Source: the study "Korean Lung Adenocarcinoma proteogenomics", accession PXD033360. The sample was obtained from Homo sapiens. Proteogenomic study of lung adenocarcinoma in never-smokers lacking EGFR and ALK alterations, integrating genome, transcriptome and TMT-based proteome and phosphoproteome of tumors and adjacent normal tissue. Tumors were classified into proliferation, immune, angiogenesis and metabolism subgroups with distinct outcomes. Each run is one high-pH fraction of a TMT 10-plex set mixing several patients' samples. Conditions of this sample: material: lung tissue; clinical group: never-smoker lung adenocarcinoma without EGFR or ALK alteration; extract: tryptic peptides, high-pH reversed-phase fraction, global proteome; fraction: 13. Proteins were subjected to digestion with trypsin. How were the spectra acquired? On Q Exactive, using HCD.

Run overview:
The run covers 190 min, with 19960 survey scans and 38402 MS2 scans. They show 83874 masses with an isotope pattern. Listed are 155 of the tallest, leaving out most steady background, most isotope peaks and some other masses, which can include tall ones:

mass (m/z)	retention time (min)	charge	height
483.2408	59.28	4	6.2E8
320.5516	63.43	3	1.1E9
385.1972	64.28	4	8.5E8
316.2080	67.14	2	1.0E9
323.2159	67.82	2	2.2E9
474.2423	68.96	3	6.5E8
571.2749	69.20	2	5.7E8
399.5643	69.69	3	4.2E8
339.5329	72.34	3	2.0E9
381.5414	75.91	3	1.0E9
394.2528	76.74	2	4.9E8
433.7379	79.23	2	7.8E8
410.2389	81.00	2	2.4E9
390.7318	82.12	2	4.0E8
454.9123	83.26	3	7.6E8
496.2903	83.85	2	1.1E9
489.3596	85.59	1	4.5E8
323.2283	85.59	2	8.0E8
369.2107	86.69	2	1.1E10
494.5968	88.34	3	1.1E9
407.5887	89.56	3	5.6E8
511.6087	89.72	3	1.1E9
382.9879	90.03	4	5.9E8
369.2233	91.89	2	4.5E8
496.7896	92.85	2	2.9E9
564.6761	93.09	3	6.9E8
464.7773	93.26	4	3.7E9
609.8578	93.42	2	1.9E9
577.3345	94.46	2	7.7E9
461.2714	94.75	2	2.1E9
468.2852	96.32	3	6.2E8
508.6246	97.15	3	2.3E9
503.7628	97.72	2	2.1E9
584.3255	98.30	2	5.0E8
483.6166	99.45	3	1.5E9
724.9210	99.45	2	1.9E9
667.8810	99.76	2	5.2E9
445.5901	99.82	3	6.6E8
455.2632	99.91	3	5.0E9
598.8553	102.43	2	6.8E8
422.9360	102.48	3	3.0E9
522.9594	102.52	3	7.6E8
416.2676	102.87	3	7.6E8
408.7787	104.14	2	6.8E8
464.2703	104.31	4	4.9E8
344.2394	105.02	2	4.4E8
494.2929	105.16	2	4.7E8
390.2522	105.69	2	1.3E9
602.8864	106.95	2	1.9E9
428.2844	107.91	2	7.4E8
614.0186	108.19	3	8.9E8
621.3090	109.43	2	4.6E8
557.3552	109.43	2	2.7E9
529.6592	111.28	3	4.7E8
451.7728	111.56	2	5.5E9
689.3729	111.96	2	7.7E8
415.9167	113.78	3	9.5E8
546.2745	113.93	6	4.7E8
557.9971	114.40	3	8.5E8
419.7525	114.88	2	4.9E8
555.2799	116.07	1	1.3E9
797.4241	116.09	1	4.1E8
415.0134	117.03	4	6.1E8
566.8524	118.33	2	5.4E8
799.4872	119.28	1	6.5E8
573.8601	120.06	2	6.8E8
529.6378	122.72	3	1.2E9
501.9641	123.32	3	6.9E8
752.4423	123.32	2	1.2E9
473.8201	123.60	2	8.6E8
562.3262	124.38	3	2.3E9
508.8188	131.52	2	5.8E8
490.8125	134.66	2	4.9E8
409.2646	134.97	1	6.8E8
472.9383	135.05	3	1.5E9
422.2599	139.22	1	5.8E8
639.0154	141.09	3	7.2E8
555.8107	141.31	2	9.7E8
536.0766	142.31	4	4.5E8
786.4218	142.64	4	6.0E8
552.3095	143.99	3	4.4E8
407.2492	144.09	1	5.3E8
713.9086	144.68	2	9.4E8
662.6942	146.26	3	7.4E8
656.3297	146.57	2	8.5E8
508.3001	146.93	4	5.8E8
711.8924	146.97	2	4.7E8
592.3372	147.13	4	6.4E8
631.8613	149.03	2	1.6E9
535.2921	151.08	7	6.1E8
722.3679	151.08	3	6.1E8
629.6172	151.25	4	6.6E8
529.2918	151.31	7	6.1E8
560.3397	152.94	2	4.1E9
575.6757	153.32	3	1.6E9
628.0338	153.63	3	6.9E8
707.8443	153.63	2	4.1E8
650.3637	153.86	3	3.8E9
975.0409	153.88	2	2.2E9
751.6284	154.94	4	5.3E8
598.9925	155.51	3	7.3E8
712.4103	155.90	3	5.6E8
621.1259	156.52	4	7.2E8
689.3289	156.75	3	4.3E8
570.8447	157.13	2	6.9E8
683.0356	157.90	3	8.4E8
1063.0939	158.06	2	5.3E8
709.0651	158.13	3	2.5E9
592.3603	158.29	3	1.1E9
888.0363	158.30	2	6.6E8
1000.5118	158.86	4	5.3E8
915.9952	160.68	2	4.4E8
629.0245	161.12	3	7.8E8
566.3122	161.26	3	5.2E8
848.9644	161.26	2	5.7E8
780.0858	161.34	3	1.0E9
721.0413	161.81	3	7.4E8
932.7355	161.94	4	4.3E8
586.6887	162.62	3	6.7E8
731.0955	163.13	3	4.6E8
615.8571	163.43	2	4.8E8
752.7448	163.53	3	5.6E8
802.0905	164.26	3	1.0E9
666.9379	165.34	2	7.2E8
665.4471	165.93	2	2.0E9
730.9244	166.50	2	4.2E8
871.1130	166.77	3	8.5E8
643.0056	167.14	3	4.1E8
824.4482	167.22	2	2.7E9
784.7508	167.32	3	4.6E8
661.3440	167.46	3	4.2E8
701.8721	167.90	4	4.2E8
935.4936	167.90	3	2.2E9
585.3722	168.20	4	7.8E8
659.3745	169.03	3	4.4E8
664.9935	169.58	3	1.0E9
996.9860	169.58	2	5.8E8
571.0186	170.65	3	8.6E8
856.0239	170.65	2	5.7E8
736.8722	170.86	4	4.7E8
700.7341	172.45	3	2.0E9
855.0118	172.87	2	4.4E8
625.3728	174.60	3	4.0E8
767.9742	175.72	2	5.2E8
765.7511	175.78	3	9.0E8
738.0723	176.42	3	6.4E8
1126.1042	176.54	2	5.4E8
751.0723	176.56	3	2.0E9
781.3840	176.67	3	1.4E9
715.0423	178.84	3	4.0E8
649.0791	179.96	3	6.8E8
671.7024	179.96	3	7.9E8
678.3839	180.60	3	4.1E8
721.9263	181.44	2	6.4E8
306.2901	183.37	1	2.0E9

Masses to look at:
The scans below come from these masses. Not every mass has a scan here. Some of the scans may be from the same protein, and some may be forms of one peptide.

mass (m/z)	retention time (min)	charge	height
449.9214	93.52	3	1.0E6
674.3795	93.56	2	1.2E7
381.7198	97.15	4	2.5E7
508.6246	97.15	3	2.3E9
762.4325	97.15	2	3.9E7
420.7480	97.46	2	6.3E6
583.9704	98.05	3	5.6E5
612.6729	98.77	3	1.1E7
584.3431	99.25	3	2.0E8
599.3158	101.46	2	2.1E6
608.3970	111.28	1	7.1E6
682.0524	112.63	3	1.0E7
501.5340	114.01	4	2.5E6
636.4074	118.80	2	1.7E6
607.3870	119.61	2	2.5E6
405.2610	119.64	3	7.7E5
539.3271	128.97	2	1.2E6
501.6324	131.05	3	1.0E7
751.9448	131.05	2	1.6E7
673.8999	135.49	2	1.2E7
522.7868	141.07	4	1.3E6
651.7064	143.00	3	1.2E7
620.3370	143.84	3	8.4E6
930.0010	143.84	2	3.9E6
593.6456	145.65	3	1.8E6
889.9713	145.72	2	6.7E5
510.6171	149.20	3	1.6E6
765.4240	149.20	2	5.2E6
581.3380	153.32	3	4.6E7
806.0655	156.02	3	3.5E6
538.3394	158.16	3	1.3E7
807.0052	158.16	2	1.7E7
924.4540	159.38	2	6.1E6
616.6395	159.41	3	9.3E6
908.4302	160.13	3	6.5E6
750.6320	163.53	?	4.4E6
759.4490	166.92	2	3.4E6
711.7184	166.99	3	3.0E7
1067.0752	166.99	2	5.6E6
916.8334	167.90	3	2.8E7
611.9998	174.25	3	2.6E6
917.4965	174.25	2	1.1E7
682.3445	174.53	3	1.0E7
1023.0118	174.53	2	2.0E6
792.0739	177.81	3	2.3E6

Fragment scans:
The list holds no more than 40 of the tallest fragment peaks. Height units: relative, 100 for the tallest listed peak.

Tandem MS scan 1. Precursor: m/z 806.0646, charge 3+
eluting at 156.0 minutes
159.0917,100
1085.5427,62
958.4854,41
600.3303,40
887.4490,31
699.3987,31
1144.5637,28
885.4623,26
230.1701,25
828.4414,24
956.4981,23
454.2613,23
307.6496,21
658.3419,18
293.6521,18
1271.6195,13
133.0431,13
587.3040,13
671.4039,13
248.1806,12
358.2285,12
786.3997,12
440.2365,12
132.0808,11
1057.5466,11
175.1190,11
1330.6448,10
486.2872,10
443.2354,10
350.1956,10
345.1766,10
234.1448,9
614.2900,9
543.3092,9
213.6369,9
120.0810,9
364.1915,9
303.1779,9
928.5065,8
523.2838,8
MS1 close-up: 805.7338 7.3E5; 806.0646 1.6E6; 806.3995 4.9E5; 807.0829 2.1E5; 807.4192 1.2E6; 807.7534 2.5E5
Proposed sequence: [TMT6plex]-QGAGGVEGAEWWATQAFHQR with an M+1 precursor [99%]
From: Chondroitin sulfate proteoglycan 4 (CSPG4, Q6UVK1)
What each peak is: 159.0917 is immonium W; 1085.5427 is b10; 958.4854 is y8; 600.3303 is b5; 887.4490 is y7; 699.3987 is b6; 1144.5637 is y9; 885.4623 is b8; 230.1701 is whole tag; 828.4414 is b7; 956.4981 is b9; 658.3419 is y5; 1271.6195 is b11; 587.3040 is y4; 671.4039 is a6; 358.2285 is b1; 786.3997 is y6; 440.2365 is y3; 1057.5466 is a10; 175.1190 is y1; 1330.6448 is y10; 486.2872 is b3; 543.3092 is b4; 120.0810 is immonium F; 303.1779 is y2; 928.5065 is a9

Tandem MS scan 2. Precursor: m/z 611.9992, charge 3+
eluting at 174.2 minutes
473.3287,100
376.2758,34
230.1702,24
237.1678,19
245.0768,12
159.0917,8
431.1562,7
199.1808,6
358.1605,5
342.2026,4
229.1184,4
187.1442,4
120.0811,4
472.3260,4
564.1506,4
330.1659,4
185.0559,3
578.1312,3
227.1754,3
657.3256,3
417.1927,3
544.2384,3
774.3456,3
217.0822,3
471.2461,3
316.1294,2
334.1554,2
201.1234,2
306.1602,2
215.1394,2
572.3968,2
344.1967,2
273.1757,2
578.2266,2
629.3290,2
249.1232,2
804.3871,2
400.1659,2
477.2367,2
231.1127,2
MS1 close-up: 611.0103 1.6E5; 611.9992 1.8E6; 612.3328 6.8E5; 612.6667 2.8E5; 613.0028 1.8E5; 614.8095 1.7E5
Proposed sequence: LLDEWFTLDEVPK[TMT6plex] [99%]
From: Extended synaptotagmin-2 (ESYT2, A0FGR8)
What each peak is: 473.3287 is y2; 376.2758 is y1; 230.1702 is whole tag; 237.1678 is y2^2+; 245.0768 is int(DE); 159.0917 is immonium W; 431.1562 is int(DEW); 199.1808 is a2; 358.1605 is int(LDE); 342.2026 is b3; 229.1184 is int(LD); 187.1442 is int(TL-CO); 120.0811 is immonium F; 330.1659 is int(TLD); 227.1754 is b2; 657.3256 is b5; 544.2384 is int(LDEW); 217.0822 is int(DE-CO); 471.2461 is b4; 316.1294 is int(EW); 334.1554 is int(WF); 201.1234 is int(LD-CO); 306.1602 is int(WF-CO); 215.1394 is int(TL); 572.3968 is y3; 578.2266 is int(DEWF); 629.3290 is a5; 249.1232 is int(FT); 804.3871 is b6; 477.2367 is int(FTLD); 231.1127 is int(FT-H2O)

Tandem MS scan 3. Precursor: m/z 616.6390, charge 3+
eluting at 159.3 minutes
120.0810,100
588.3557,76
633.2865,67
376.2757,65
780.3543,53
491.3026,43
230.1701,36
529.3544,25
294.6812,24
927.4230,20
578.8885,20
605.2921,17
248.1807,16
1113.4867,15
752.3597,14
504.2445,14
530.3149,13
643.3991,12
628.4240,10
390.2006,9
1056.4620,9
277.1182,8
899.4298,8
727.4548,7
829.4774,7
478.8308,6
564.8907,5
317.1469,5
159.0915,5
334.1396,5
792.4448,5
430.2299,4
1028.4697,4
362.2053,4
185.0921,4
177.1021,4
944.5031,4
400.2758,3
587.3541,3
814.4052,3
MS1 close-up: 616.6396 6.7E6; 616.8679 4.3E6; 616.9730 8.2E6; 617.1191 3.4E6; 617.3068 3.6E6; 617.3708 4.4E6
Proposed sequence: [TMT6plex]-C[Carbamidomethyl]NEFFEGFPDK[TMT6plex] [99%]
From: Protein S100-A4 (S100A4, P26447)
What each peak is: 120.0810 is immonium F; 588.3557 is y3; 633.2865 is b3; 376.2757 is y1; 780.3543 is b4; 491.3026 is y2; 230.1701 is whole tag; 294.6812 is y3^2+; 927.4230 is b5; 605.2921 is a3; 1113.4867 is b7; 752.3597 is a4; 504.2445 is b2; 390.2006 is b1; 1056.4620 is b6; 277.1182 is int(EF); 899.4298 is a5; 334.1396 is int(FEG); 792.4448 is y5; 1028.4697 is a6; 362.2053 is a1

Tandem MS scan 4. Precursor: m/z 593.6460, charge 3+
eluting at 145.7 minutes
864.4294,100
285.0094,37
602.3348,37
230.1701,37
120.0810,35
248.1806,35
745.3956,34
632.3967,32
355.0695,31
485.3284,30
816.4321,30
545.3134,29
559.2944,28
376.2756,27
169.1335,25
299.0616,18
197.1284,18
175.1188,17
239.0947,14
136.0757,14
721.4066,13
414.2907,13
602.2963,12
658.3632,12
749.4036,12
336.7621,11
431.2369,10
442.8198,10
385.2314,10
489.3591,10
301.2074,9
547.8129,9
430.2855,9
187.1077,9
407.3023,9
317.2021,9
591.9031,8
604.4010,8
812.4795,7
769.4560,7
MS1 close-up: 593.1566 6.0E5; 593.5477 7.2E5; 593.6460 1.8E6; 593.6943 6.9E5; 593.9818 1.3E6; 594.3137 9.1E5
Proposed sequence: [TMT6plex]-SLDGFDVASVQQQR [99%]
From: Perilipin-3 (PLIN3, O60664)
What each peak is: 864.4294 is b6; 602.3348 is b4; 230.1701 is whole tag; 120.0810 is immonium F; 745.3956 is y6; 816.4321 is y7; 545.3134 is b3; 559.2944 is y4; 175.1188 is y1; 721.4066 is a5; 658.3632 is y5; 749.4036 is b5; 431.2369 is y3; 430.2855 is b2; 187.1077 is int(SV); 317.2021 is b1

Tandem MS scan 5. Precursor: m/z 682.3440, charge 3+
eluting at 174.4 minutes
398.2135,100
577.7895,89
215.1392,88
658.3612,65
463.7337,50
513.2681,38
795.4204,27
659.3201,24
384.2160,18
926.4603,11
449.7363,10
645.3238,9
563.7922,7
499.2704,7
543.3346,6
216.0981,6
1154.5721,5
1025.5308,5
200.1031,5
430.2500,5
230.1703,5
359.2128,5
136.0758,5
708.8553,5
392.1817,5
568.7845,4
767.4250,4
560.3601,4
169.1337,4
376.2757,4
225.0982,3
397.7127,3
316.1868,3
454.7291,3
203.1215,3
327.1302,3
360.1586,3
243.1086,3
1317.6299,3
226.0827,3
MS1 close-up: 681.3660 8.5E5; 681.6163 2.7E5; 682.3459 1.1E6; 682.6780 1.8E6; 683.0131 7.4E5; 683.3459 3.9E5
Proposed sequence: [TMT6plex]-EALDHMVEYVAQNTPV [99%]
From: Perilipin-3 (PLIN3, O60664)
What each peak is: 398.2135 is b5^2+; 577.7895 is b8^2+; 215.1392 is y2; 658.3612 is b4; 463.7337 is b6^2+; 513.2681 is b7^2+; 795.4204 is b5; 659.3201 is b9^2+; 926.4603 is b6; 543.3346 is b3; 216.0981 is int(NT); 1154.5721 is b8; 1025.5308 is b7; 200.1031 is int(AQ); 430.2500 is b2; 230.1703 is whole tag; 359.2128 is b1; 136.0758 is immonium Y; 708.8553 is b10^2+; 392.1817 is int(VEY); 568.7845 is b8-H2O^2+; 767.4250 is a5; 316.1868 is y3; 454.7291 is b6-H2O^2+; 360.1586 is int(MVE); 243.1086 is int(QN); 1317.6299 is b9

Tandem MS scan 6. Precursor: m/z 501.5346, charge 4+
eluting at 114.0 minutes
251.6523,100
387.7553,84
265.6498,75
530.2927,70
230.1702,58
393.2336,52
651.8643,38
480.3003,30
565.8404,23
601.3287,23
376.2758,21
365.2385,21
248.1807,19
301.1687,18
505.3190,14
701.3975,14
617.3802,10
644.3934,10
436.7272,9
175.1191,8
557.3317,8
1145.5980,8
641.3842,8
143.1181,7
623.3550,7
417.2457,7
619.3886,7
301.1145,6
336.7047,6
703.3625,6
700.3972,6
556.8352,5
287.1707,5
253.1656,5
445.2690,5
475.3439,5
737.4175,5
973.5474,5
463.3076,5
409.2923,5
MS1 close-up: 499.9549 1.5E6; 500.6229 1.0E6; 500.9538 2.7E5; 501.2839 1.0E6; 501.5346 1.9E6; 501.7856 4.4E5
Proposed sequence: [TMT6plex]-YHAVGDQLDLREK[TMT6plex] with an M+1 precursor [99%]
From: Envoplakin (EVPL, Q92817)
What each peak is: 387.7553 is y4^2+; 265.6498 is b2^2+; 530.2927 is b2; 230.1702 is whole tag; 393.2336 is b1; 651.8643 is y9^2+; 565.8404 is y7^2+; 601.3287 is b3; 376.2758 is y1; 365.2385 is a1; 301.1687 is b3^2+; 505.3190 is y2; 701.3975 is y10^2+; 644.3934 is y3-NH3; 436.7272 is b6^2+; 557.3317 is y7-NH3^2+; 623.3550 is y8^2+; 301.1145 is int(GDQ); 700.3972 is b4; 556.8352 is y7-H2O^2+; 253.1656 is y2^2+; 445.2690 is y5^2+

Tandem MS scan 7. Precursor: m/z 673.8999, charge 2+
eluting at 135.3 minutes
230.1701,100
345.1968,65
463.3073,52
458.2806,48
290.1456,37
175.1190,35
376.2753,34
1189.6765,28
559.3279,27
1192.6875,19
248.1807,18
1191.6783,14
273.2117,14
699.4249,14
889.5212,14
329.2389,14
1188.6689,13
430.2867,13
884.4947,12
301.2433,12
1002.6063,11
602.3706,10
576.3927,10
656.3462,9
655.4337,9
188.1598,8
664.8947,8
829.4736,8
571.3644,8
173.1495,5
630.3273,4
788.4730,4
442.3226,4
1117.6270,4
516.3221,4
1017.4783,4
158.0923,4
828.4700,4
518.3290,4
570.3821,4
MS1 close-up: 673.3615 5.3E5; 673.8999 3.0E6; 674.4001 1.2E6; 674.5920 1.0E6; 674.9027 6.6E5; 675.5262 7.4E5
Proposed sequence: [TMT6plex]-DLTDPISK[TMT6plex] [99%]
From: Envoplakin (EVPL, Q92817)
What each peak is: 230.1701 is whole tag; 345.1968 is b1; 463.3073 is y2; 458.2806 is b2; 376.2753 is y1; 559.3279 is b3; 889.5212 is y6; 430.2867 is a2; 884.4947 is b6; 1002.6063 is y7; 576.3927 is y3; 656.3462 is b4-H2O; 655.4337 is y4-H2O; 664.8947 is parent-H2O^2+; 788.4730 is y5

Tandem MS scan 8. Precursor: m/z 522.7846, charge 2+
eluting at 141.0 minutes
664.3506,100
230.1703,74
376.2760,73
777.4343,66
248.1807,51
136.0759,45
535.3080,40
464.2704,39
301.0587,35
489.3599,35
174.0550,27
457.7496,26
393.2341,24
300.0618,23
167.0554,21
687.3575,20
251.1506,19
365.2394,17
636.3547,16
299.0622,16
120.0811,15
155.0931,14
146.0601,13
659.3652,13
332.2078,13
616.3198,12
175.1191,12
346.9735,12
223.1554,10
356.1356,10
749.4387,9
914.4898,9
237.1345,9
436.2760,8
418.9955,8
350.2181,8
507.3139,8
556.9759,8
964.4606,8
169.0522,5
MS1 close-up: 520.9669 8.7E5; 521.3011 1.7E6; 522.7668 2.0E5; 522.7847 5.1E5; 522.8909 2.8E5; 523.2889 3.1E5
Proposed sequence: not identified

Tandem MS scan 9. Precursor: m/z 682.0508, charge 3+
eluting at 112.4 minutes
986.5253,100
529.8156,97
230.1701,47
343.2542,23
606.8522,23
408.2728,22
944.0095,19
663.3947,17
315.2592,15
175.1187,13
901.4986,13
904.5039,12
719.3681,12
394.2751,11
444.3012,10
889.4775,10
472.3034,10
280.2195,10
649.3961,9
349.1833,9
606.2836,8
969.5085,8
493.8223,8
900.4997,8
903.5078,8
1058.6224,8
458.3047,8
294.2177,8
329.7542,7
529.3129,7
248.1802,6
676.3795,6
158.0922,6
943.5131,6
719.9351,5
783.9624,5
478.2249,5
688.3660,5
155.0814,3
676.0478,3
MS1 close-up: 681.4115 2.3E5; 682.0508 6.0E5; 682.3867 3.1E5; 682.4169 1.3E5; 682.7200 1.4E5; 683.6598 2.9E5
Proposed sequence: [TMT6plex]-K[TMT6plex]VEQDPGLLQESSR [99%]
From: Envoplakin (EVPL, Q92817)
What each peak is: 986.5253 is y9; 529.8156 is b5^2+; 230.1701 is whole tag; 606.8522 is b7^2+; 408.2728 is b3^2+; 663.3947 is b8^2+; 175.1187 is y1; 719.3681 is y6; 889.4775 is y8; 472.3034 is b4^2+; 349.1833 is y3; 606.2836 is y5; 1058.6224 is b5; 294.2177 is b1^2+; 676.3795 is parent-NH3^3+; 158.0922 is y1-NH3; 719.9351 is b9^2+; 783.9624 is b10^2+; 478.2249 is y4; 155.0814 is int(PG); 676.0478 is parent-H2O^3+

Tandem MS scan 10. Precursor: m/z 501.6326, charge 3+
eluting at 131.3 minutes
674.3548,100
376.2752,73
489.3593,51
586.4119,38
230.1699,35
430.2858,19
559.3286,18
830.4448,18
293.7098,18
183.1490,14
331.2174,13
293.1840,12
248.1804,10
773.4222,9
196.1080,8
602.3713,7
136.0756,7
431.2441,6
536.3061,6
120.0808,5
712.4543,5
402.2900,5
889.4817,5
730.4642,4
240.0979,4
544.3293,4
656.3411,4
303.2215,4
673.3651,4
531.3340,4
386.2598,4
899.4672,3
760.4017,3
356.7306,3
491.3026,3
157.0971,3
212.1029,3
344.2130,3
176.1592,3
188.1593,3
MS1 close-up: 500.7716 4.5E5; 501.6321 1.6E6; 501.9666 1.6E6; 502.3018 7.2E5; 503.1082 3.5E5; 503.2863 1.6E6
Proposed sequence: [TMT6plex]-TVEDVGSPLK[TMT6plex] [99%]
From: Integrin alpha-3 (ITGA3, P26006)
What each peak is: 674.3548 is b4; 376.2752 is y1; 489.3593 is y2; 586.4119 is y3; 230.1699 is whole tag; 430.2858 is b2; 559.3286 is b3; 830.4448 is b6; 293.7098 is y3^2+; 331.2174 is b1; 773.4222 is b5; 712.4543 is y5-H2O; 402.2900 is a2; 730.4642 is y5; 656.3411 is b4-H2O; 303.2215 is a1; 531.3340 is a3; 899.4672 is b7-H2O; 356.7306 is y5-H2O^2+; 157.0971 is int(VG)

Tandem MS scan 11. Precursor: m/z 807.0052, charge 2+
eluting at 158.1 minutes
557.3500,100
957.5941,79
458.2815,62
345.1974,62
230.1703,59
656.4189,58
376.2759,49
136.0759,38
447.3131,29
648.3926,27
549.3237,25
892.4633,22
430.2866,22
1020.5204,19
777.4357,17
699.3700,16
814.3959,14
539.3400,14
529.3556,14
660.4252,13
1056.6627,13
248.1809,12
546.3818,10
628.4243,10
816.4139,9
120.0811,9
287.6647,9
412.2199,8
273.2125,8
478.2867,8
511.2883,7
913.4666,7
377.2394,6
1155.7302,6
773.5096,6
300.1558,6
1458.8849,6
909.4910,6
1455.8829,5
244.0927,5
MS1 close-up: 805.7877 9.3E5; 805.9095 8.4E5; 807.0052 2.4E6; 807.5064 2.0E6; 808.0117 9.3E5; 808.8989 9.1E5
Proposed sequence: [TMT6plex]-DIVVPSLNVAK[TMT6plex] [99%]
From: Exocyst complex component 3 (EXOC3, O60645)
What each peak is: 557.3500 is b3; 957.5941 is y7; 458.2815 is b2; 345.1974 is b1; 230.1703 is whole tag; 656.4189 is b4; 376.2759 is y1; 447.3131 is y2; 430.2866 is a2; 539.3400 is b3-H2O; 529.3556 is a3; 660.4252 is y4; 1056.6627 is y8; 546.3818 is y3; 628.4243 is a4; 412.2199 is int(PSLN); 511.2883 is int(PSLNV); 1155.7302 is y9; 773.5096 is y5

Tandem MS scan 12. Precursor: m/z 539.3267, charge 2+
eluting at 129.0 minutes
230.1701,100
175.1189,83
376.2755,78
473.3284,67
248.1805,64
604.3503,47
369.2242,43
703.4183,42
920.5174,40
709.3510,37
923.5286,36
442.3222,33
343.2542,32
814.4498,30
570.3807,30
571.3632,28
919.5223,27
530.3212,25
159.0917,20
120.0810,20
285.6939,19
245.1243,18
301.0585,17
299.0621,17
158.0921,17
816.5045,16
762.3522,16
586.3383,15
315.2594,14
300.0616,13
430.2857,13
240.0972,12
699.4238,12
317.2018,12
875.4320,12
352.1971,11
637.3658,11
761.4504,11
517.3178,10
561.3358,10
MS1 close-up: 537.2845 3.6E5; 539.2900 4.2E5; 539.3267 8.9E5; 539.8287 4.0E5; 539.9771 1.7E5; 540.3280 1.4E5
Proposed sequence: [TMT6plex]-SLSSVLSR [99%]
From: Mitochondrial ribosome-associated GTPase 2 (MTG2, Q9H4K7)
What each peak is: 230.1701 is whole tag; 175.1189 is y1; 604.3503 is b4; 703.4183 is b5; 530.3212 is parent-H2O^2+; 245.1243 is y2-NH3; 158.0921 is y1-NH3; 816.5045 is b6; 586.3383 is b4-H2O; 430.2857 is b2; 317.2018 is b1; 761.4504 is y7; 517.3178 is b3; 561.3358 is y5

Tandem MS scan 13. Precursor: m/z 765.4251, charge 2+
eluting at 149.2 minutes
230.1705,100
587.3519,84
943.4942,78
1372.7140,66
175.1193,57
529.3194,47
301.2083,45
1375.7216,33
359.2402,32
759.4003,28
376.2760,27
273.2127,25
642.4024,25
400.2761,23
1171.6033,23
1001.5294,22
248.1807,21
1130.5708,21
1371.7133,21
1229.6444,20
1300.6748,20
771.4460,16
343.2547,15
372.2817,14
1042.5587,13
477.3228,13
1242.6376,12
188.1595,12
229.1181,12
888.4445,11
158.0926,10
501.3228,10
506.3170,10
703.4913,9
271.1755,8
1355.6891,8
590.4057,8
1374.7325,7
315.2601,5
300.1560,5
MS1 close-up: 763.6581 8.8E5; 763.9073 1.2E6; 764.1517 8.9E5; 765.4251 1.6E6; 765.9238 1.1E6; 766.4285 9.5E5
Proposed sequence: [TMT6plex]-AVELEGDVEALR [99%]
From: BICD family-like cargo adapter 2 (BICDL2, A1A5D9)
What each peak is: 230.1705 is whole tag; 587.3519 is y5; 943.4942 is b7; 175.1193 is y1; 529.3194 is b3; 301.2083 is b1; 359.2402 is y3; 759.4003 is y7; 273.2127 is a1; 642.4024 is b4; 400.2761 is b2; 1171.6033 is b9; 1001.5294 is y9; 1130.5708 is y10; 1229.6444 is y11; 771.4460 is b5; 372.2817 is a2; 1042.5587 is b8; 1242.6376 is b10; 229.1181 is int(VE); 888.4445 is y8; 158.0926 is y1-NH3; 501.3228 is a3; 271.1755 is y2-NH3; 300.1560 is int(LEG)

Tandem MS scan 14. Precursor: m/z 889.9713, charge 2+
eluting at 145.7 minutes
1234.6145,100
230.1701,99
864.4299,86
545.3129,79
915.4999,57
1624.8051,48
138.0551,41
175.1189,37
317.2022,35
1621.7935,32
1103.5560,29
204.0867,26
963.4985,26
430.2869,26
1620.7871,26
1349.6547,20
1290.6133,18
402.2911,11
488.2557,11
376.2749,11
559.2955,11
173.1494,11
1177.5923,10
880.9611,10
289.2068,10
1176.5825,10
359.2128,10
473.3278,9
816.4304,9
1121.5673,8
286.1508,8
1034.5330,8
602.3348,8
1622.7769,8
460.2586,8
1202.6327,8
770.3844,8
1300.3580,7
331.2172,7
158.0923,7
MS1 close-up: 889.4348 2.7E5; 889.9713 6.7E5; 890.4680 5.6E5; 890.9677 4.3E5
Same neutral mass as scan 4, at another charge and at about the same time. Shared peaks include that scan's b1, b2, b3, b4, b6, y1, y4 and y7.
Proposed sequence: [TMT6plex]-SLDGFDVASVQQQR [90%]
From: Perilipin-3 (PLIN3, O60664)
What each peak is: 1234.6145 is y11; 230.1701 is whole tag; 864.4299 is b6; 545.3129 is b3; 915.4999 is y8; 175.1189 is y1; 317.2022 is b1; 1103.5560 is b9-H2O; 963.4985 is b7; 430.2869 is b2; 1349.6547 is y12; 402.2911 is a2; 559.2955 is y4; 1177.5923 is y10; 880.9611 is parent-H2O^2+; 289.2068 is a1; 816.4304 is y7; 1121.5673 is b9; 286.1508 is y2-NH3; 1034.5330 is b8; 602.3348 is b4; 1202.6327 is b10-H2O; 158.0923 is y1-NH3

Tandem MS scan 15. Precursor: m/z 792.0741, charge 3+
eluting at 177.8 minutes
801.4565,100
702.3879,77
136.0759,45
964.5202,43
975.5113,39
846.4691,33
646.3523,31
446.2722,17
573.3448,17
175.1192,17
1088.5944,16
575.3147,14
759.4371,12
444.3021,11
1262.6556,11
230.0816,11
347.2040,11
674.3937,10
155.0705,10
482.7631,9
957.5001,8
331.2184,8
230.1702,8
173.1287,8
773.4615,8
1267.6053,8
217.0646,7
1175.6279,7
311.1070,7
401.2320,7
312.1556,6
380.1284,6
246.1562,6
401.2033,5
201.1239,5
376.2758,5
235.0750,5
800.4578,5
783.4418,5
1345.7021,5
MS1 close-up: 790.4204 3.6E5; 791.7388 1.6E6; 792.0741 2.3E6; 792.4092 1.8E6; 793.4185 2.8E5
Proposed sequence: [TMT6plex]-TIEEVYM[Oxidation]SSIESLAEVTAR with an M+1 precursor [99%]
From: Protein NOXP20 (FAM114A1, Q8IWE2)
What each peak is: 801.4565 is b5; 702.3879 is b4; 136.0759 is immonium Y; 964.5202 is b6; 975.5113 is y9; 846.4691 is y8; 646.3523 is y6; 446.2722 is y4; 573.3448 is b3; 175.1192 is y1; 1088.5944 is y10; 575.3147 is y5; 759.4371 is y7; 444.3021 is b2; 1262.6556 is y12; 347.2040 is y3; 674.3937 is a4; 957.5001 is y9-H2O; 331.2184 is b1; 230.1702 is whole tag; 173.1287 is int(SI-CO); 773.4615 is a5; 1267.6053 is b9-H2O; 217.0646 is int(M[Oxidation]S-H2O); 1175.6279 is y11; 311.1070 is int(YM[Oxidation]); 246.1562 is y2; 401.2033 is int(ESLA); 201.1239 is int(SI); 235.0750 is int(M[Oxidation]S); 783.4418 is b5-H2O; 1345.7021 is y13-CH4SO

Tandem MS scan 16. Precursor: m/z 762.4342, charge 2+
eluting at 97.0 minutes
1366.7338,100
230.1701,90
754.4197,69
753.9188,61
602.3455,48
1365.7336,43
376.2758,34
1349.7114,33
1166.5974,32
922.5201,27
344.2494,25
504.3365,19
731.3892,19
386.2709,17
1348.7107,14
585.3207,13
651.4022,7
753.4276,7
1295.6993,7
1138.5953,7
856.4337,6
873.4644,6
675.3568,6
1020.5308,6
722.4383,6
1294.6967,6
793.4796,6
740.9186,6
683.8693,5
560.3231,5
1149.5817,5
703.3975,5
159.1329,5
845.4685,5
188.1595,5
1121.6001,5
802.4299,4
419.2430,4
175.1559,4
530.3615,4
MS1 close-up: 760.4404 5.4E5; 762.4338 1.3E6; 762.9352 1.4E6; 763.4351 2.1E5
Proposed sequence: [TMT6plex]-RTDEAAFQK[TMT6plex] [99%]
From: Protein S100-A4 (S100A4, P26447)
What each peak is: 230.1701 is whole tag; 754.4197 is parent-NH3^2+ iso1; 753.9188 is parent-NH3^2+; 602.3455 is b3; 376.2758 is y1; 922.5201 is y6; 504.3365 is y2; 731.3892 is b4; 386.2709 is b1; 585.3207 is b3-NH3; 651.4022 is y3; 753.4276 is parent-H2O^2+; 1138.5953 is y8; 856.4337 is b6-NH3; 873.4644 is b6; 1020.5308 is b7; 722.4383 is y4; 793.4796 is y5; 703.3975 is a4; 845.4685 is a6; 802.4299 is b5

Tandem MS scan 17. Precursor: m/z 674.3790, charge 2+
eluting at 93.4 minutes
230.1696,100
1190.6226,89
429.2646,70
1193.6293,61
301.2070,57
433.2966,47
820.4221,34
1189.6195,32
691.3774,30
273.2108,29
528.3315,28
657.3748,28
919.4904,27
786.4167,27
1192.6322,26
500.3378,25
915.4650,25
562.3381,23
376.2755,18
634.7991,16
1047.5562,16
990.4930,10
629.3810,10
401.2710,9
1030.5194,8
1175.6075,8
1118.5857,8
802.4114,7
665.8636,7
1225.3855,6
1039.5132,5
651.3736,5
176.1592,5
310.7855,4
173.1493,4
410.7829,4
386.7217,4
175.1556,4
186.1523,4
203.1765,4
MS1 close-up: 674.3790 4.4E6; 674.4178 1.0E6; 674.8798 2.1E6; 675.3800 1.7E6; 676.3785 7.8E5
Proposed sequence: [TMT6plex]-AQVEEEGK[TMT6plex] [99%]
From: Envoplakin (EVPL, Q92817)
What each peak is: 230.1696 is whole tag; 429.2646 is b2; 301.2070 is b1; 433.2966 is y2; 820.4221 is y5; 691.3774 is y4; 273.2108 is a1; 528.3315 is b3; 657.3748 is b4; 919.4904 is y6; 786.4167 is b5; 500.3378 is a3; 915.4650 is b6; 562.3381 is y3; 376.2755 is y1; 1047.5562 is y7; 629.3810 is a4; 401.2710 is a2; 1030.5194 is y7-NH3; 802.4114 is y5-H2O; 665.8636 is parent-NH3^2+

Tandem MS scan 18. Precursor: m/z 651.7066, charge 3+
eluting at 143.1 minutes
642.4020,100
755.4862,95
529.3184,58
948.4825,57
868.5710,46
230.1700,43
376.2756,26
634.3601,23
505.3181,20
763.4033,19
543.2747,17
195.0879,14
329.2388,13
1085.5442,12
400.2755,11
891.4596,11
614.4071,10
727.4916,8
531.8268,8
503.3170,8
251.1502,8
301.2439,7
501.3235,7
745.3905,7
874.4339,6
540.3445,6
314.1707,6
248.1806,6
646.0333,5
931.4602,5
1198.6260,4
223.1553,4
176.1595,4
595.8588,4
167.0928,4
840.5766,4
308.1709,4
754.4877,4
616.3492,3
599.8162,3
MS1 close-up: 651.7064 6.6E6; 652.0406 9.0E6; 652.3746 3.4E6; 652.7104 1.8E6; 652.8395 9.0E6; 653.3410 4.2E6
Proposed sequence: [TMT6plex]-VAELILHGQEEEK[TMT6plex] [99%]
From: Protein NOXP20 (FAM114A1, Q8IWE2)
What each peak is: 642.4020 is b4; 755.4862 is b5; 529.3184 is b3; 948.4825 is y6; 868.5710 is b6; 230.1700 is whole tag; 376.2756 is y1; 634.3601 is y3; 505.3181 is y2; 763.4033 is y4; 543.2747 is y7^2+; 195.0879 is int(HG); 329.2388 is b1; 1085.5442 is y7; 400.2755 is b2; 891.4596 is y5; 614.4071 is a4; 727.4916 is a5; 531.8268 is b8^2+; 503.3170 is b7^2+; 251.1502 is int(LH); 301.2439 is a1; 501.3235 is a3; 745.3905 is y4-H2O; 874.4339 is y5-NH3; 314.1707 is int(AEL); 646.0333 is parent-NH3^3+; 931.4602 is y6-NH3; 1198.6260 is y8; 223.1553 is int(LH-CO); 595.8588 is b9^2+; 167.0928 is int(HG-CO); 840.5766 is a6; 308.1709 is int(LHG); 616.3492 is y3-H2O; 599.8162 is y8^2+

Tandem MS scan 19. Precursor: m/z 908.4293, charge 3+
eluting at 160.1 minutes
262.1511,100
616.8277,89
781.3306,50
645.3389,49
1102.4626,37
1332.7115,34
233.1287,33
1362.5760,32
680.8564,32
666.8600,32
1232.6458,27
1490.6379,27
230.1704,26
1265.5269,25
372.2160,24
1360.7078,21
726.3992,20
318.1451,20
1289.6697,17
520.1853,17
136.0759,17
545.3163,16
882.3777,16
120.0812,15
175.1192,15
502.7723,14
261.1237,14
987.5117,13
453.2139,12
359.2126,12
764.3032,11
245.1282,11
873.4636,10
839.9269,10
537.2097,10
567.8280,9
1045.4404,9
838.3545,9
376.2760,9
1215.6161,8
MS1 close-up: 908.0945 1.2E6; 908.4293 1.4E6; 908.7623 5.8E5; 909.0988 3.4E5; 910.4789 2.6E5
Proposed sequence: [TMT6plex]-ELRDFNLDGAPYGYTPFC[Carbamidomethyl]DSR with an M+1 precursor [90%]
What each peak is: 262.1511 is y2; 616.8277 is b8^2+; 781.3306 is y6; 645.3389 is b9^2+; 1102.4626 is y9; 1332.7115 is a10; 233.1287 is int(PY-CO); 1362.5760 is y11; 680.8564 is b10^2+; 1232.6458 is b8; 1490.6379 is y13; 230.1704 is whole tag; 1265.5269 is y10; 372.2160 is b4^2+; 1360.7078 is b10; 726.3992 is b4-NH3; 318.1451 is int(PYG); 1289.6697 is b9; 520.1853 is y4-NH3; 136.0759 is immonium Y; 882.3777 is y7; 120.0812 is immonium F; 175.1192 is y1; 502.7723 is b6^2+; 261.1237 is int(PY); 987.5117 is b6-NH3; 359.2126 is b1; 764.3032 is y6-NH3; 245.1282 is int(PF); 873.4636 is b5-NH3; 537.2097 is y4; 1045.4404 is y8; 1215.6161 is b8-NH3

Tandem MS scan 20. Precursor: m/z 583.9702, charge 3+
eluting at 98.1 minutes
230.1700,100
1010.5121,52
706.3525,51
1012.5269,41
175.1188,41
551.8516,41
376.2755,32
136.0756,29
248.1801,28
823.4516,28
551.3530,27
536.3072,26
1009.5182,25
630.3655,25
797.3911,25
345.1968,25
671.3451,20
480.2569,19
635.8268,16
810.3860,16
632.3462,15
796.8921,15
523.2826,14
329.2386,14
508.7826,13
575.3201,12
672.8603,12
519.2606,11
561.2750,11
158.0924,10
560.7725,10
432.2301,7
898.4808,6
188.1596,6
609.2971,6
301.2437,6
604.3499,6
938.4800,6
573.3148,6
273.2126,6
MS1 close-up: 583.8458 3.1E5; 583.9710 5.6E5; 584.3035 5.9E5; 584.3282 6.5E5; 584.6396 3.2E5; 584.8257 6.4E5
Proposed sequence: [TMT6plex]-VVSDREEPEAAYR [99%]
From: Chondroitin sulfate proteoglycan 4 (CSPG4, Q6UVK1)
What each peak is: 230.1700 is whole tag; 706.3525 is y6; 175.1188 is y1; 136.0756 is immonium Y; 630.3655 is b4; 671.3451 is b10^2+; 480.2569 is y4; 635.8268 is b9^2+; 329.2386 is b1; 561.2750 is y9^2+ iso1; 158.0924 is y1-NH3; 560.7725 is y9^2+; 898.4808 is b6-NH3; 609.2971 is y5; 301.2437 is a1

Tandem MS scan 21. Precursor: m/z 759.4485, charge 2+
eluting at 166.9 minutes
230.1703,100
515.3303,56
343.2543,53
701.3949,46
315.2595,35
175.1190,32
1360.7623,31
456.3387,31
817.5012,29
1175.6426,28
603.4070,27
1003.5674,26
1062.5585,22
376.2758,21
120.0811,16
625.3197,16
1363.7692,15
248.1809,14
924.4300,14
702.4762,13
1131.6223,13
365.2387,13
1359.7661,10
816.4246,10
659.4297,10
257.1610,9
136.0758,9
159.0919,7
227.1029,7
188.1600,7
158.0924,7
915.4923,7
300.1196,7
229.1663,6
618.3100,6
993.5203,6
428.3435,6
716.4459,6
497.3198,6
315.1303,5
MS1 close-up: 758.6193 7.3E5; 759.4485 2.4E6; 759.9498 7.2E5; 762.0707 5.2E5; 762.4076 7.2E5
Proposed sequence: [TMT6plex]-IIFVDADQIVR [99%]
From: UDP-glucose:glycoprotein glucosyltransferase 2 (UGGT2, Q9NYU1)
What each peak is: 230.1703 is whole tag; 515.3303 is y4; 343.2543 is b1; 701.3949 is y6; 315.2595 is a1; 175.1190 is y1; 456.3387 is b2; 817.5012 is b5; 1175.6426 is y10; 603.4070 is b3; 1003.5674 is b7; 1062.5585 is y9; 120.0811 is immonium F; 702.4762 is b4; 1131.6223 is b8; 816.4246 is y7; 257.1610 is y2-NH3; 158.0924 is y1-NH3; 915.4923 is y8; 428.3435 is a2; 497.3198 is y4-H2O; 315.1303 is int(ADQ)

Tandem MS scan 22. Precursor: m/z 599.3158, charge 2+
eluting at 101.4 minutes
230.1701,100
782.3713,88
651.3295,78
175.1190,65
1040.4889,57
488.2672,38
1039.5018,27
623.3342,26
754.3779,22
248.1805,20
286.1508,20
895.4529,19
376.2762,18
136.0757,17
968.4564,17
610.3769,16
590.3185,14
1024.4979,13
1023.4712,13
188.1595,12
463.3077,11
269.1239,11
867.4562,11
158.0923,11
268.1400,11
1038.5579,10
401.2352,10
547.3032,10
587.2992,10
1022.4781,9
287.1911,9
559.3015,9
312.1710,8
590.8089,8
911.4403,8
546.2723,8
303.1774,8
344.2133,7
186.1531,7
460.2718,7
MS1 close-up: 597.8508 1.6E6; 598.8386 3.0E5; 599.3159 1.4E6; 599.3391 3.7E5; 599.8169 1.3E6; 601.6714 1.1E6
Proposed sequence: [TMT6plex]-GNSYMIQR [99%]
From: Integrin alpha-3 (ITGA3, P26006)
What each peak is: 230.1701 is whole tag; 782.3713 is b5; 651.3295 is b4; 175.1190 is y1; 488.2672 is b3; 623.3342 is a4; 754.3779 is a5; 286.1508 is y2-NH3; 895.4529 is b6; 136.0757 is immonium Y; 867.4562 is a6; 158.0923 is y1-NH3; 401.2352 is b2; 547.3032 is y4; 287.1911 is b1; 590.8089 is parent-NH3^2+; 911.4403 is y7; 303.1774 is y2; 460.2718 is a3

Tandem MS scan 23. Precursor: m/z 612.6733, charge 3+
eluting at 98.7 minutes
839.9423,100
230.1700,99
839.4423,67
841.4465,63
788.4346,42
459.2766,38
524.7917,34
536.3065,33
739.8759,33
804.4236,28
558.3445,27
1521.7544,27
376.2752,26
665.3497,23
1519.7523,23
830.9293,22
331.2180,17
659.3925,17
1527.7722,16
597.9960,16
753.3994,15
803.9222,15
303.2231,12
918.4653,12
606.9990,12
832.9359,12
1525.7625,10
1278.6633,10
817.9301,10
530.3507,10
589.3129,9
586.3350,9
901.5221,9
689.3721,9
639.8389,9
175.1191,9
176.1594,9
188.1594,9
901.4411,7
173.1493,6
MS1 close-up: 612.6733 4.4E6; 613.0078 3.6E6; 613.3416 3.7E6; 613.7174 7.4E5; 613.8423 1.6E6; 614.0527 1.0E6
Proposed sequence: [TMT6plex]-TQVTELNREC[Carbamidomethyl]K[TMT6plex] [99%]
From: Envoplakin (EVPL, Q92817)
What each peak is: 230.1700 is whole tag; 788.4346 is b5; 459.2766 is b2; 524.7917 is y6^2+; 536.3065 is y2; 804.4236 is y4-NH3; 558.3445 is b3; 376.2752 is y1; 665.3497 is y3; 331.2180 is b1; 659.3925 is b4; 753.3994 is y10^2+; 303.2231 is a1; 918.4653 is y5-NH3; 606.9990 is parent-NH3^3+; 1278.6633 is y8; 530.3507 is a3; 589.3129 is y7^2+; 586.3350 is b8^2+; 901.5221 is b6; 689.3721 is y9^2+; 639.8389 is y8^2+

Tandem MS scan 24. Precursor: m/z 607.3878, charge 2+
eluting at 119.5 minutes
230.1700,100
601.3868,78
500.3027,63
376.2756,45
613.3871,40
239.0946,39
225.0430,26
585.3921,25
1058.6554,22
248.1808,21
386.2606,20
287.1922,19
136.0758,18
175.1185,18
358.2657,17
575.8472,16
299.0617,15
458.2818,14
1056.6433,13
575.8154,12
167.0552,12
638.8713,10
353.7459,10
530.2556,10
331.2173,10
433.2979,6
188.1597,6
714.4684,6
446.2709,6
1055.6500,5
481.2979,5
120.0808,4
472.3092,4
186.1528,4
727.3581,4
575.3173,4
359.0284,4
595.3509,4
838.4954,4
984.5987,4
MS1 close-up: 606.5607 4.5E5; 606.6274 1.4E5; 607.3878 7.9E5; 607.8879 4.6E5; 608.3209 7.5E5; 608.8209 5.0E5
Proposed sequence: [TMT6plex]-GVNLPQK[TMT6plex] [95%]
From: Phosphoglycerate kinase 1 (PGK1, P00558)
What each peak is: 230.1700 is whole tag; 601.3868 is y3; 500.3027 is b3; 376.2756 is y1; 613.3871 is b4; 585.3921 is a4; 386.2606 is b2; 287.1922 is b1; 358.2657 is a2; 714.4684 is y4; 472.3092 is a3; 838.4954 is b6

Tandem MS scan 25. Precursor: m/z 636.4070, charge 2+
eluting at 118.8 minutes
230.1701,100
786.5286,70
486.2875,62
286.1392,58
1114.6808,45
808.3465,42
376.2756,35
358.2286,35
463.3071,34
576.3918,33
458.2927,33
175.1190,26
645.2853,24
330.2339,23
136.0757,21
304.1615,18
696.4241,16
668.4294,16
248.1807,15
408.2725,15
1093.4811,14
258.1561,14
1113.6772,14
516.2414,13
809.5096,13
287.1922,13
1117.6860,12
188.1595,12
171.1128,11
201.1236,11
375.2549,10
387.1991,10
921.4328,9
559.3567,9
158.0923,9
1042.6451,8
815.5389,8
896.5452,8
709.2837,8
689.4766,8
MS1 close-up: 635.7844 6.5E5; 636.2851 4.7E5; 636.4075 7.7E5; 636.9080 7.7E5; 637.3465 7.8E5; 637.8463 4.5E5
Proposed sequence: [TMT6plex]-GAQPILSK[TMT6plex] [99%]
From: Perilipin-3 (PLIN3, O60664)
What each peak is: 230.1701 is whole tag; 786.5286 is y5; 486.2875 is b3; 376.2756 is y1; 358.2286 is b2; 463.3071 is y2; 576.3918 is y3; 458.2927 is a3; 330.2339 is a2; 696.4241 is b5; 668.4294 is a5; 809.5096 is b6; 287.1922 is b1; 201.1236 is int(LS); 896.5452 is b7; 689.4766 is y4

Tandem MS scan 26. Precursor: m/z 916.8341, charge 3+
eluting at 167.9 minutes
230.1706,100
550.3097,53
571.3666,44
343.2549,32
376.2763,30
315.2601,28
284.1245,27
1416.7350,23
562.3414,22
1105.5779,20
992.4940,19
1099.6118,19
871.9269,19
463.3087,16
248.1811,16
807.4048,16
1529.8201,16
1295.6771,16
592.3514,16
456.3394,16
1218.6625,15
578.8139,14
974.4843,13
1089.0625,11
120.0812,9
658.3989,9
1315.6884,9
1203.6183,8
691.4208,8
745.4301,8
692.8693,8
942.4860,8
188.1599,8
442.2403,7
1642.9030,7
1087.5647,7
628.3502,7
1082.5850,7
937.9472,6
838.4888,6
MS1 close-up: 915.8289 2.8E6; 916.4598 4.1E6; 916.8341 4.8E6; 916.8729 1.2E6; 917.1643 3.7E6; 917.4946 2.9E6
Proposed sequence: [TMT6plex]-ILDSSC[Carbamidomethyl]SLLITTDAFYRGEK[TMT6plex] with an M+1 precursor [90%]
From: Acetyl-coenzyme A synthetase, cytoplasmic (ACSS2, Q9NR19)
What each peak is: 230.1706 is whole tag; 550.3097 is y7^2+; 571.3666 is b3; 343.2549 is b1; 376.2763 is y1; 315.2601 is a1; 1416.7350 is y10; 562.3414 is y3; 1105.5779 is b8; 992.4940 is b7; 1099.6118 is y7; 1529.8201 is y11; 456.3394 is b2; 1218.6625 is b9; 974.4843 is b7-H2O; 1089.0625 is y17^2+; 120.0812 is immonium F; 658.3989 is b4; 1315.6884 is y9; 745.4301 is b5; 1642.9030 is y12; 1087.5647 is b8-H2O; 1082.5850 is y7-NH3

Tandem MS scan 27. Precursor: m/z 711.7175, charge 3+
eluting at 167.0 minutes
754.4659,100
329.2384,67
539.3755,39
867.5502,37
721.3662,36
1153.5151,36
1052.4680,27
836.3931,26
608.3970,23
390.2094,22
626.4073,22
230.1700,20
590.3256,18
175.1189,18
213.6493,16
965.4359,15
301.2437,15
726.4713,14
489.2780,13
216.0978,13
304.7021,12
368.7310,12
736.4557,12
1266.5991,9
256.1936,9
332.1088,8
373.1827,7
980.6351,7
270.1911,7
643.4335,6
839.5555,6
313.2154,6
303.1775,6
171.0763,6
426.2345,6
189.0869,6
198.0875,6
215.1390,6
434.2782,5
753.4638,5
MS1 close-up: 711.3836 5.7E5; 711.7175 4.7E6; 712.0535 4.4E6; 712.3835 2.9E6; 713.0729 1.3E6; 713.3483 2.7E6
Proposed sequence: [TMT6plex]-VPLSQLLTSEDMTVSQR [99%]
From: Extended synaptotagmin-2 (ESYT2, A0FGR8)
What each peak is: 754.4659 is b5; 329.2384 is b1; 539.3755 is b3; 867.5502 is b6; 721.3662 is y6; 1153.5151 is y10; 1052.4680 is y9; 836.3931 is y7; 608.3970 is b4-H2O; 390.2094 is y3; 626.4073 is b4; 230.1700 is whole tag; 590.3256 is y5; 175.1189 is y1; 965.4359 is y8; 301.2437 is a1; 726.4713 is a5; 489.2780 is y4; 216.0978 is int(SQ); 736.4557 is b5-H2O; 1266.5991 is y11; 332.1088 is int(SED); 373.1827 is y3-NH3; 980.6351 is b7; 839.5555 is a6; 303.1775 is y2; 171.0763 is int(TS-H2O); 426.2345 is int(PLSQ); 189.0869 is int(TS); 198.0875 is int(SQ-H2O); 215.1390 is int(LT)

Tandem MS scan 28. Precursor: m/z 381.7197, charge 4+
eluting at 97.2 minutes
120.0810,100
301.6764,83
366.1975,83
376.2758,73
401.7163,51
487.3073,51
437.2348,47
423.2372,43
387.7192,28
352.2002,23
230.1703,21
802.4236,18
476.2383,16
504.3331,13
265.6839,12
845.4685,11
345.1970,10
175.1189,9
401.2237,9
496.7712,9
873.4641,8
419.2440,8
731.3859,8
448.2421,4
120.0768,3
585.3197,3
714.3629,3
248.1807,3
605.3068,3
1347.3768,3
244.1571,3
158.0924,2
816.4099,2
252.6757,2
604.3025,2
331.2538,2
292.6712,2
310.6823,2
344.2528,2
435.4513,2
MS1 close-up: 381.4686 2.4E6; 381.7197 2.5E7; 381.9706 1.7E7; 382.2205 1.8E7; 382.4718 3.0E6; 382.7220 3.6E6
The same neutral mass as scan 16, in a different charge state and at about the same time. Recurring here: that scan's b4, b5, b6, y1 and y2.
Proposed sequence: [TMT6plex]-RTDEAAFQK[TMT6plex] [99%]
From: Protein S100-A4 (S100A4, P26447)
What each peak is: 120.0810 is immonium F; 301.6764 is b3^2+; 366.1975 is b4^2+; 376.2758 is y1; 401.7163 is b5^2+; 487.3073 is y2-NH3; 437.2348 is b6^2+; 230.1703 is whole tag; 802.4236 is b5; 504.3331 is y2; 845.4685 is a6; 873.4641 is b6; 731.3859 is b4; 585.3197 is b3-NH3; 714.3629 is b4-NH3; 244.1571 is y2-NH3^2+; 292.6712 is b3-H2O^2+

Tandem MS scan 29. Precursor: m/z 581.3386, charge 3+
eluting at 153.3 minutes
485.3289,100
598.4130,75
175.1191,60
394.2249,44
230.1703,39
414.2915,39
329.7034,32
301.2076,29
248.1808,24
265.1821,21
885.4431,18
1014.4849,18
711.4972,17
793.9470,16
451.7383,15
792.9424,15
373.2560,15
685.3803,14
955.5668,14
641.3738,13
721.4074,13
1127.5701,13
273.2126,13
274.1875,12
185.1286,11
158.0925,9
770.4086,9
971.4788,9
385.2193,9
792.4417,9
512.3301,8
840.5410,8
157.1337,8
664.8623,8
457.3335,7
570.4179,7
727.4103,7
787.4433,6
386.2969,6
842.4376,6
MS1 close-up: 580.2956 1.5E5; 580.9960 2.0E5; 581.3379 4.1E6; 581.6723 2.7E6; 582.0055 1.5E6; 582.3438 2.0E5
Proposed sequence: [TMT6plex]-ALALLEDEERVVR [99%]
From: Extended synaptotagmin-2 (ESYT2, A0FGR8)
What each peak is: 485.3289 is b3; 598.4130 is b4; 175.1191 is y1; 394.2249 is y6^2+; 230.1703 is whole tag; 414.2915 is b2; 329.7034 is y5^2+; 301.2076 is b1; 265.1821 is y4^2+; 885.4431 is y7-NH3; 1014.4849 is y8-NH3; 711.4972 is b5; 451.7383 is y7^2+; 373.2560 is y3; 685.3803 is b10^2+; 955.5668 is b7; 641.3738 is y5-NH3; 721.4074 is y12^2+; 1127.5701 is y9-NH3; 273.2126 is a1; 274.1875 is y2; 185.1286 is int(LA); 158.0925 is y1-NH3; 770.4086 is y6-NH3; 385.2193 is y6-H2O^2+; 512.3301 is y4-NH3; 840.5410 is b6; 157.1337 is int(LA-CO); 664.8623 is y11^2+; 457.3335 is a3; 570.4179 is a4; 787.4433 is y6; 386.2969 is a2

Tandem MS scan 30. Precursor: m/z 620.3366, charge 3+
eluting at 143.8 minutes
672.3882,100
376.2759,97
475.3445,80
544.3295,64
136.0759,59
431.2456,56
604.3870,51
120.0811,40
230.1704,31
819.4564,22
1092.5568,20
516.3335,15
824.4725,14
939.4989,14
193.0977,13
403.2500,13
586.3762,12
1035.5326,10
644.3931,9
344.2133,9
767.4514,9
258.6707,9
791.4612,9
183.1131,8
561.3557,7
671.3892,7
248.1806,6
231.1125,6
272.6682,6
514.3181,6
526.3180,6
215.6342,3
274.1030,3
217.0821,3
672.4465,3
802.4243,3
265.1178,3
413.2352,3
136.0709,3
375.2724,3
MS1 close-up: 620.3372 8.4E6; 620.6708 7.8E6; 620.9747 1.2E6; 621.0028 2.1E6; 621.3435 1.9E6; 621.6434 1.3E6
Proposed sequence: [TMT6plex]-NSIQFTDGYEVK[TMT6plex] [99%]
From: Ribosomal protein S6 kinase alpha-3 (RPS6KA3, P51812)
What each peak is: 672.3882 is b4; 376.2759 is y1; 475.3445 is y2; 544.3295 is b3; 136.0759 is immonium Y; 431.2456 is b2; 604.3870 is y3; 120.0811 is immonium F; 230.1704 is whole tag; 819.4564 is b5; 1092.5568 is b8; 516.3335 is a3; 824.4725 is y5; 939.4989 is y6; 403.2500 is a2; 586.3762 is y3-H2O; 1035.5326 is b7; 644.3931 is a4; 344.2133 is b1; 767.4514 is y4; 791.4612 is a5; 526.3180 is b3-H2O; 274.1030 is int(TDG); 217.0821 is int(TD); 802.4243 is b5-NH3; 413.2352 is b2-H2O

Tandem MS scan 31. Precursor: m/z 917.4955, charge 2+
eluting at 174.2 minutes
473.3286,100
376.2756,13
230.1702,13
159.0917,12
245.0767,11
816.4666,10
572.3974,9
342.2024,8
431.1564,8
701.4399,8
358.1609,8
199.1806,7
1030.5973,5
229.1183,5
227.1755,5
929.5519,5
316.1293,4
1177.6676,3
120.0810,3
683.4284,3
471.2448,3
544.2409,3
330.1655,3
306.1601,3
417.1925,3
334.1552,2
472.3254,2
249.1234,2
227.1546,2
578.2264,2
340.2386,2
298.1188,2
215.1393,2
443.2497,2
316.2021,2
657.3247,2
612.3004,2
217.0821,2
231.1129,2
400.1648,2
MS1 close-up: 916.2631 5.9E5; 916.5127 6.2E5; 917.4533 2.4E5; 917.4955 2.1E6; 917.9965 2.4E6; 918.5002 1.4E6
Same neutral mass as scan 2, at another charge and at about the same time. The peaks in common include that scan's b2, b3, b4, b5, y1, y2 and y3.
Proposed sequence: LLDEWFTLDEVPK[TMT6plex] [99%]
From: Extended synaptotagmin-2 (ESYT2, A0FGR8)
What each peak is: 473.3286 is y2; 376.2756 is y1; 230.1702 is whole tag; 159.0917 is immonium W; 245.0767 is int(DE); 816.4666 is y5; 572.3974 is y3; 342.2024 is b3; 431.1564 is int(DEW); 701.4399 is y4; 358.1609 is int(LDE); 199.1806 is a2; 1030.5973 is y7; 229.1183 is int(LD); 227.1755 is b2; 929.5519 is y6; 316.1293 is int(EW); 1177.6676 is y8; 120.0810 is immonium F; 683.4284 is y4-H2O; 471.2448 is b4; 544.2409 is int(LDEW); 330.1655 is int(TLD); 306.1601 is int(WF-CO); 334.1552 is int(WF); 249.1234 is int(FT); 578.2264 is int(DEWF); 298.1188 is int(EW-H2O); 215.1393 is int(TL); 443.2497 is a4; 657.3247 is b5; 217.0821 is int(DE-CO); 231.1129 is int(FT-H2O)

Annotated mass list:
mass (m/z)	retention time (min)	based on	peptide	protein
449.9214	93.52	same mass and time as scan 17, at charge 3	[TMT6plex]-AQVEEEGK[TMT6plex]	EVPL
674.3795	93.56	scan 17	[TMT6plex]-AQVEEEGK[TMT6plex]	EVPL
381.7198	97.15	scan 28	[TMT6plex]-RTDEAAFQK[TMT6plex]	S100A4
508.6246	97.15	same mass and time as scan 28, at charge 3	[TMT6plex]-RTDEAAFQK[TMT6plex]	S100A4
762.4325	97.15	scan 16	[TMT6plex]-RTDEAAFQK[TMT6plex]	S100A4
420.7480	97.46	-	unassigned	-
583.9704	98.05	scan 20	[TMT6plex]-VVSDREEPEAAYR	CSPG4
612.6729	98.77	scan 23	[TMT6plex]-TQVTELNREC[Carbamidomethyl]K[TMT6plex]	EVPL
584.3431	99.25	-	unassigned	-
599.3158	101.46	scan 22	[TMT6plex]-GNSYMIQR	ITGA3
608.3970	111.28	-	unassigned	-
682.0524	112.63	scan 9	[TMT6plex]-K[TMT6plex]VEQDPGLLQESSR	EVPL
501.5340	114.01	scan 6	[TMT6plex]-YHAVGDQLDLREK[TMT6plex] with an M+1 precursor	EVPL
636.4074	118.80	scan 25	[TMT6plex]-GAQPILSK[TMT6plex]	PLIN3
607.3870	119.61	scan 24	[TMT6plex]-GVNLPQK[TMT6plex]	PGK1
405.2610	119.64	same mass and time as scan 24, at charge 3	[TMT6plex]-GVNLPQK[TMT6plex]	PGK1
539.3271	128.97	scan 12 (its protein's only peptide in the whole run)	[TMT6plex]-SLSSVLSR	MTG2 (rests on one peptide)
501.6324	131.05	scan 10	[TMT6plex]-TVEDVGSPLK[TMT6plex]	ITGA3
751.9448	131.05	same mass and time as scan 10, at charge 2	[TMT6plex]-TVEDVGSPLK[TMT6plex]	ITGA3
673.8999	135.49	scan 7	[TMT6plex]-DLTDPISK[TMT6plex]	EVPL
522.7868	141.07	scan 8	unassigned	-
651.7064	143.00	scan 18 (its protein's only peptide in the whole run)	[TMT6plex]-VAELILHGQEEEK[TMT6plex]	FAM114A1 (rests on one peptide)
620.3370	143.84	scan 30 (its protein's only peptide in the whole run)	[TMT6plex]-NSIQFTDGYEVK[TMT6plex]	RPS6KA3 (rests on one peptide)
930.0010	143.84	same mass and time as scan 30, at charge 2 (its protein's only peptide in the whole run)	[TMT6plex]-NSIQFTDGYEVK[TMT6plex]	RPS6KA3 (rests on one peptide)
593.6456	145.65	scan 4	[TMT6plex]-SLDGFDVASVQQQR	PLIN3
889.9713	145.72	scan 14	[TMT6plex]-SLDGFDVASVQQQR	PLIN3
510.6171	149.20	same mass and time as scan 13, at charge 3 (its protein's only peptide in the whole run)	[TMT6plex]-AVELEGDVEALR	BICDL2 (rests on one peptide)
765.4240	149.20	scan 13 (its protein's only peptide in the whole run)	[TMT6plex]-AVELEGDVEALR	BICDL2 (rests on one peptide)
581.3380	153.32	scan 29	[TMT6plex]-ALALLEDEERVVR	ESYT2
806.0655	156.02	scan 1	[TMT6plex]-QGAGGVEGAEWWATQAFHQR with an M+1 precursor	CSPG4
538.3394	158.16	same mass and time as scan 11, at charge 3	[TMT6plex]-DIVVPSLNVAK[TMT6plex]	EXOC3
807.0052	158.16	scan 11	[TMT6plex]-DIVVPSLNVAK[TMT6plex]	EXOC3
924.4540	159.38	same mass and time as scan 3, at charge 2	[TMT6plex]-C[Carbamidomethyl]NEFFEGFPDK[TMT6plex]	S100A4
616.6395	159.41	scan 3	[TMT6plex]-C[Carbamidomethyl]NEFFEGFPDK[TMT6plex]	S100A4
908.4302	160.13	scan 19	[TMT6plex]-ELRDFNLDGAPYGYTPFC[Carbamidomethyl]DSR with an M+1 precursor	-
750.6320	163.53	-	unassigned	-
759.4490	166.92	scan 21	[TMT6plex]-IIFVDADQIVR	UGGT2
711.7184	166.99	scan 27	[TMT6plex]-VPLSQLLTSEDMTVSQR	ESYT2
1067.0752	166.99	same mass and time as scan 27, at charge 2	[TMT6plex]-VPLSQLLTSEDMTVSQR	ESYT2
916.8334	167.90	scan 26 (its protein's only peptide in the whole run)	[TMT6plex]-ILDSSC[Carbamidomethyl]SLLITTDAFYRGEK[TMT6plex] with an M+1 precursor	ACSS2 (rests on one peptide)
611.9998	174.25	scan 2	LLDEWFTLDEVPK[TMT6plex]	ESYT2
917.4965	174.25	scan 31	LLDEWFTLDEVPK[TMT6plex]	ESYT2
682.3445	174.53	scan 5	[TMT6plex]-EALDHMVEYVAQNTPV	PLIN3
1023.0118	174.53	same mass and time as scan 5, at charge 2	[TMT6plex]-EALDHMVEYVAQNTPV	PLIN3
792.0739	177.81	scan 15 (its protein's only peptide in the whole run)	[TMT6plex]-TIEEVYM[Oxidation]SSIESLAEVTAR with an M+1 precursor	FAM114A1 (rests on one peptide)

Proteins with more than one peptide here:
- Scans 1 and 20: 2 peptides of Chondroitin sulfate proteoglycan 4 (CSPG4, Q6UVK1). These scans cover residues 715-734 and 1968-1980 of its 2322 residues.
- Scans 2, 27, 29 and 31: 3 peptides of Extended synaptotagmin-2 (ESYT2, A0FGR8). These scans cover residues 163-175, 484-496 and 618-634 of its 921 residues.
- Scans 3, 16 and 28: 2 peptides of Protein S100-A4 (S100A4, P26447). These scans cover residues 49-57 and 86-96 of its 101 residues.
- Scans 4, 5, 14 and 25: 3 peptides of Perilipin-3 (PLIN3, O60664). These scans cover residues 77-84, 217-230 and 399-414 of its 434 residues.
- Scans 6, 7, 9, 17 and 23: 5 peptides of Envoplakin (EVPL, Q92817). These scans cover residues 731-743, 977-984, 1141-1154, 1490-1500 and 1981-1988 of its 2033 residues.
- Scans 10 and 22: 2 peptides of Integrin alpha-3 (ITGA3, P26006). These scans cover residues 222-229 and 787-796 of its 1051 residues.
- Scans 15 and 18: 2 peptides of Protein NOXP20 (FAM114A1, Q8IWE2). These scans cover residues 439-457 and 465-477 of its 563 residues.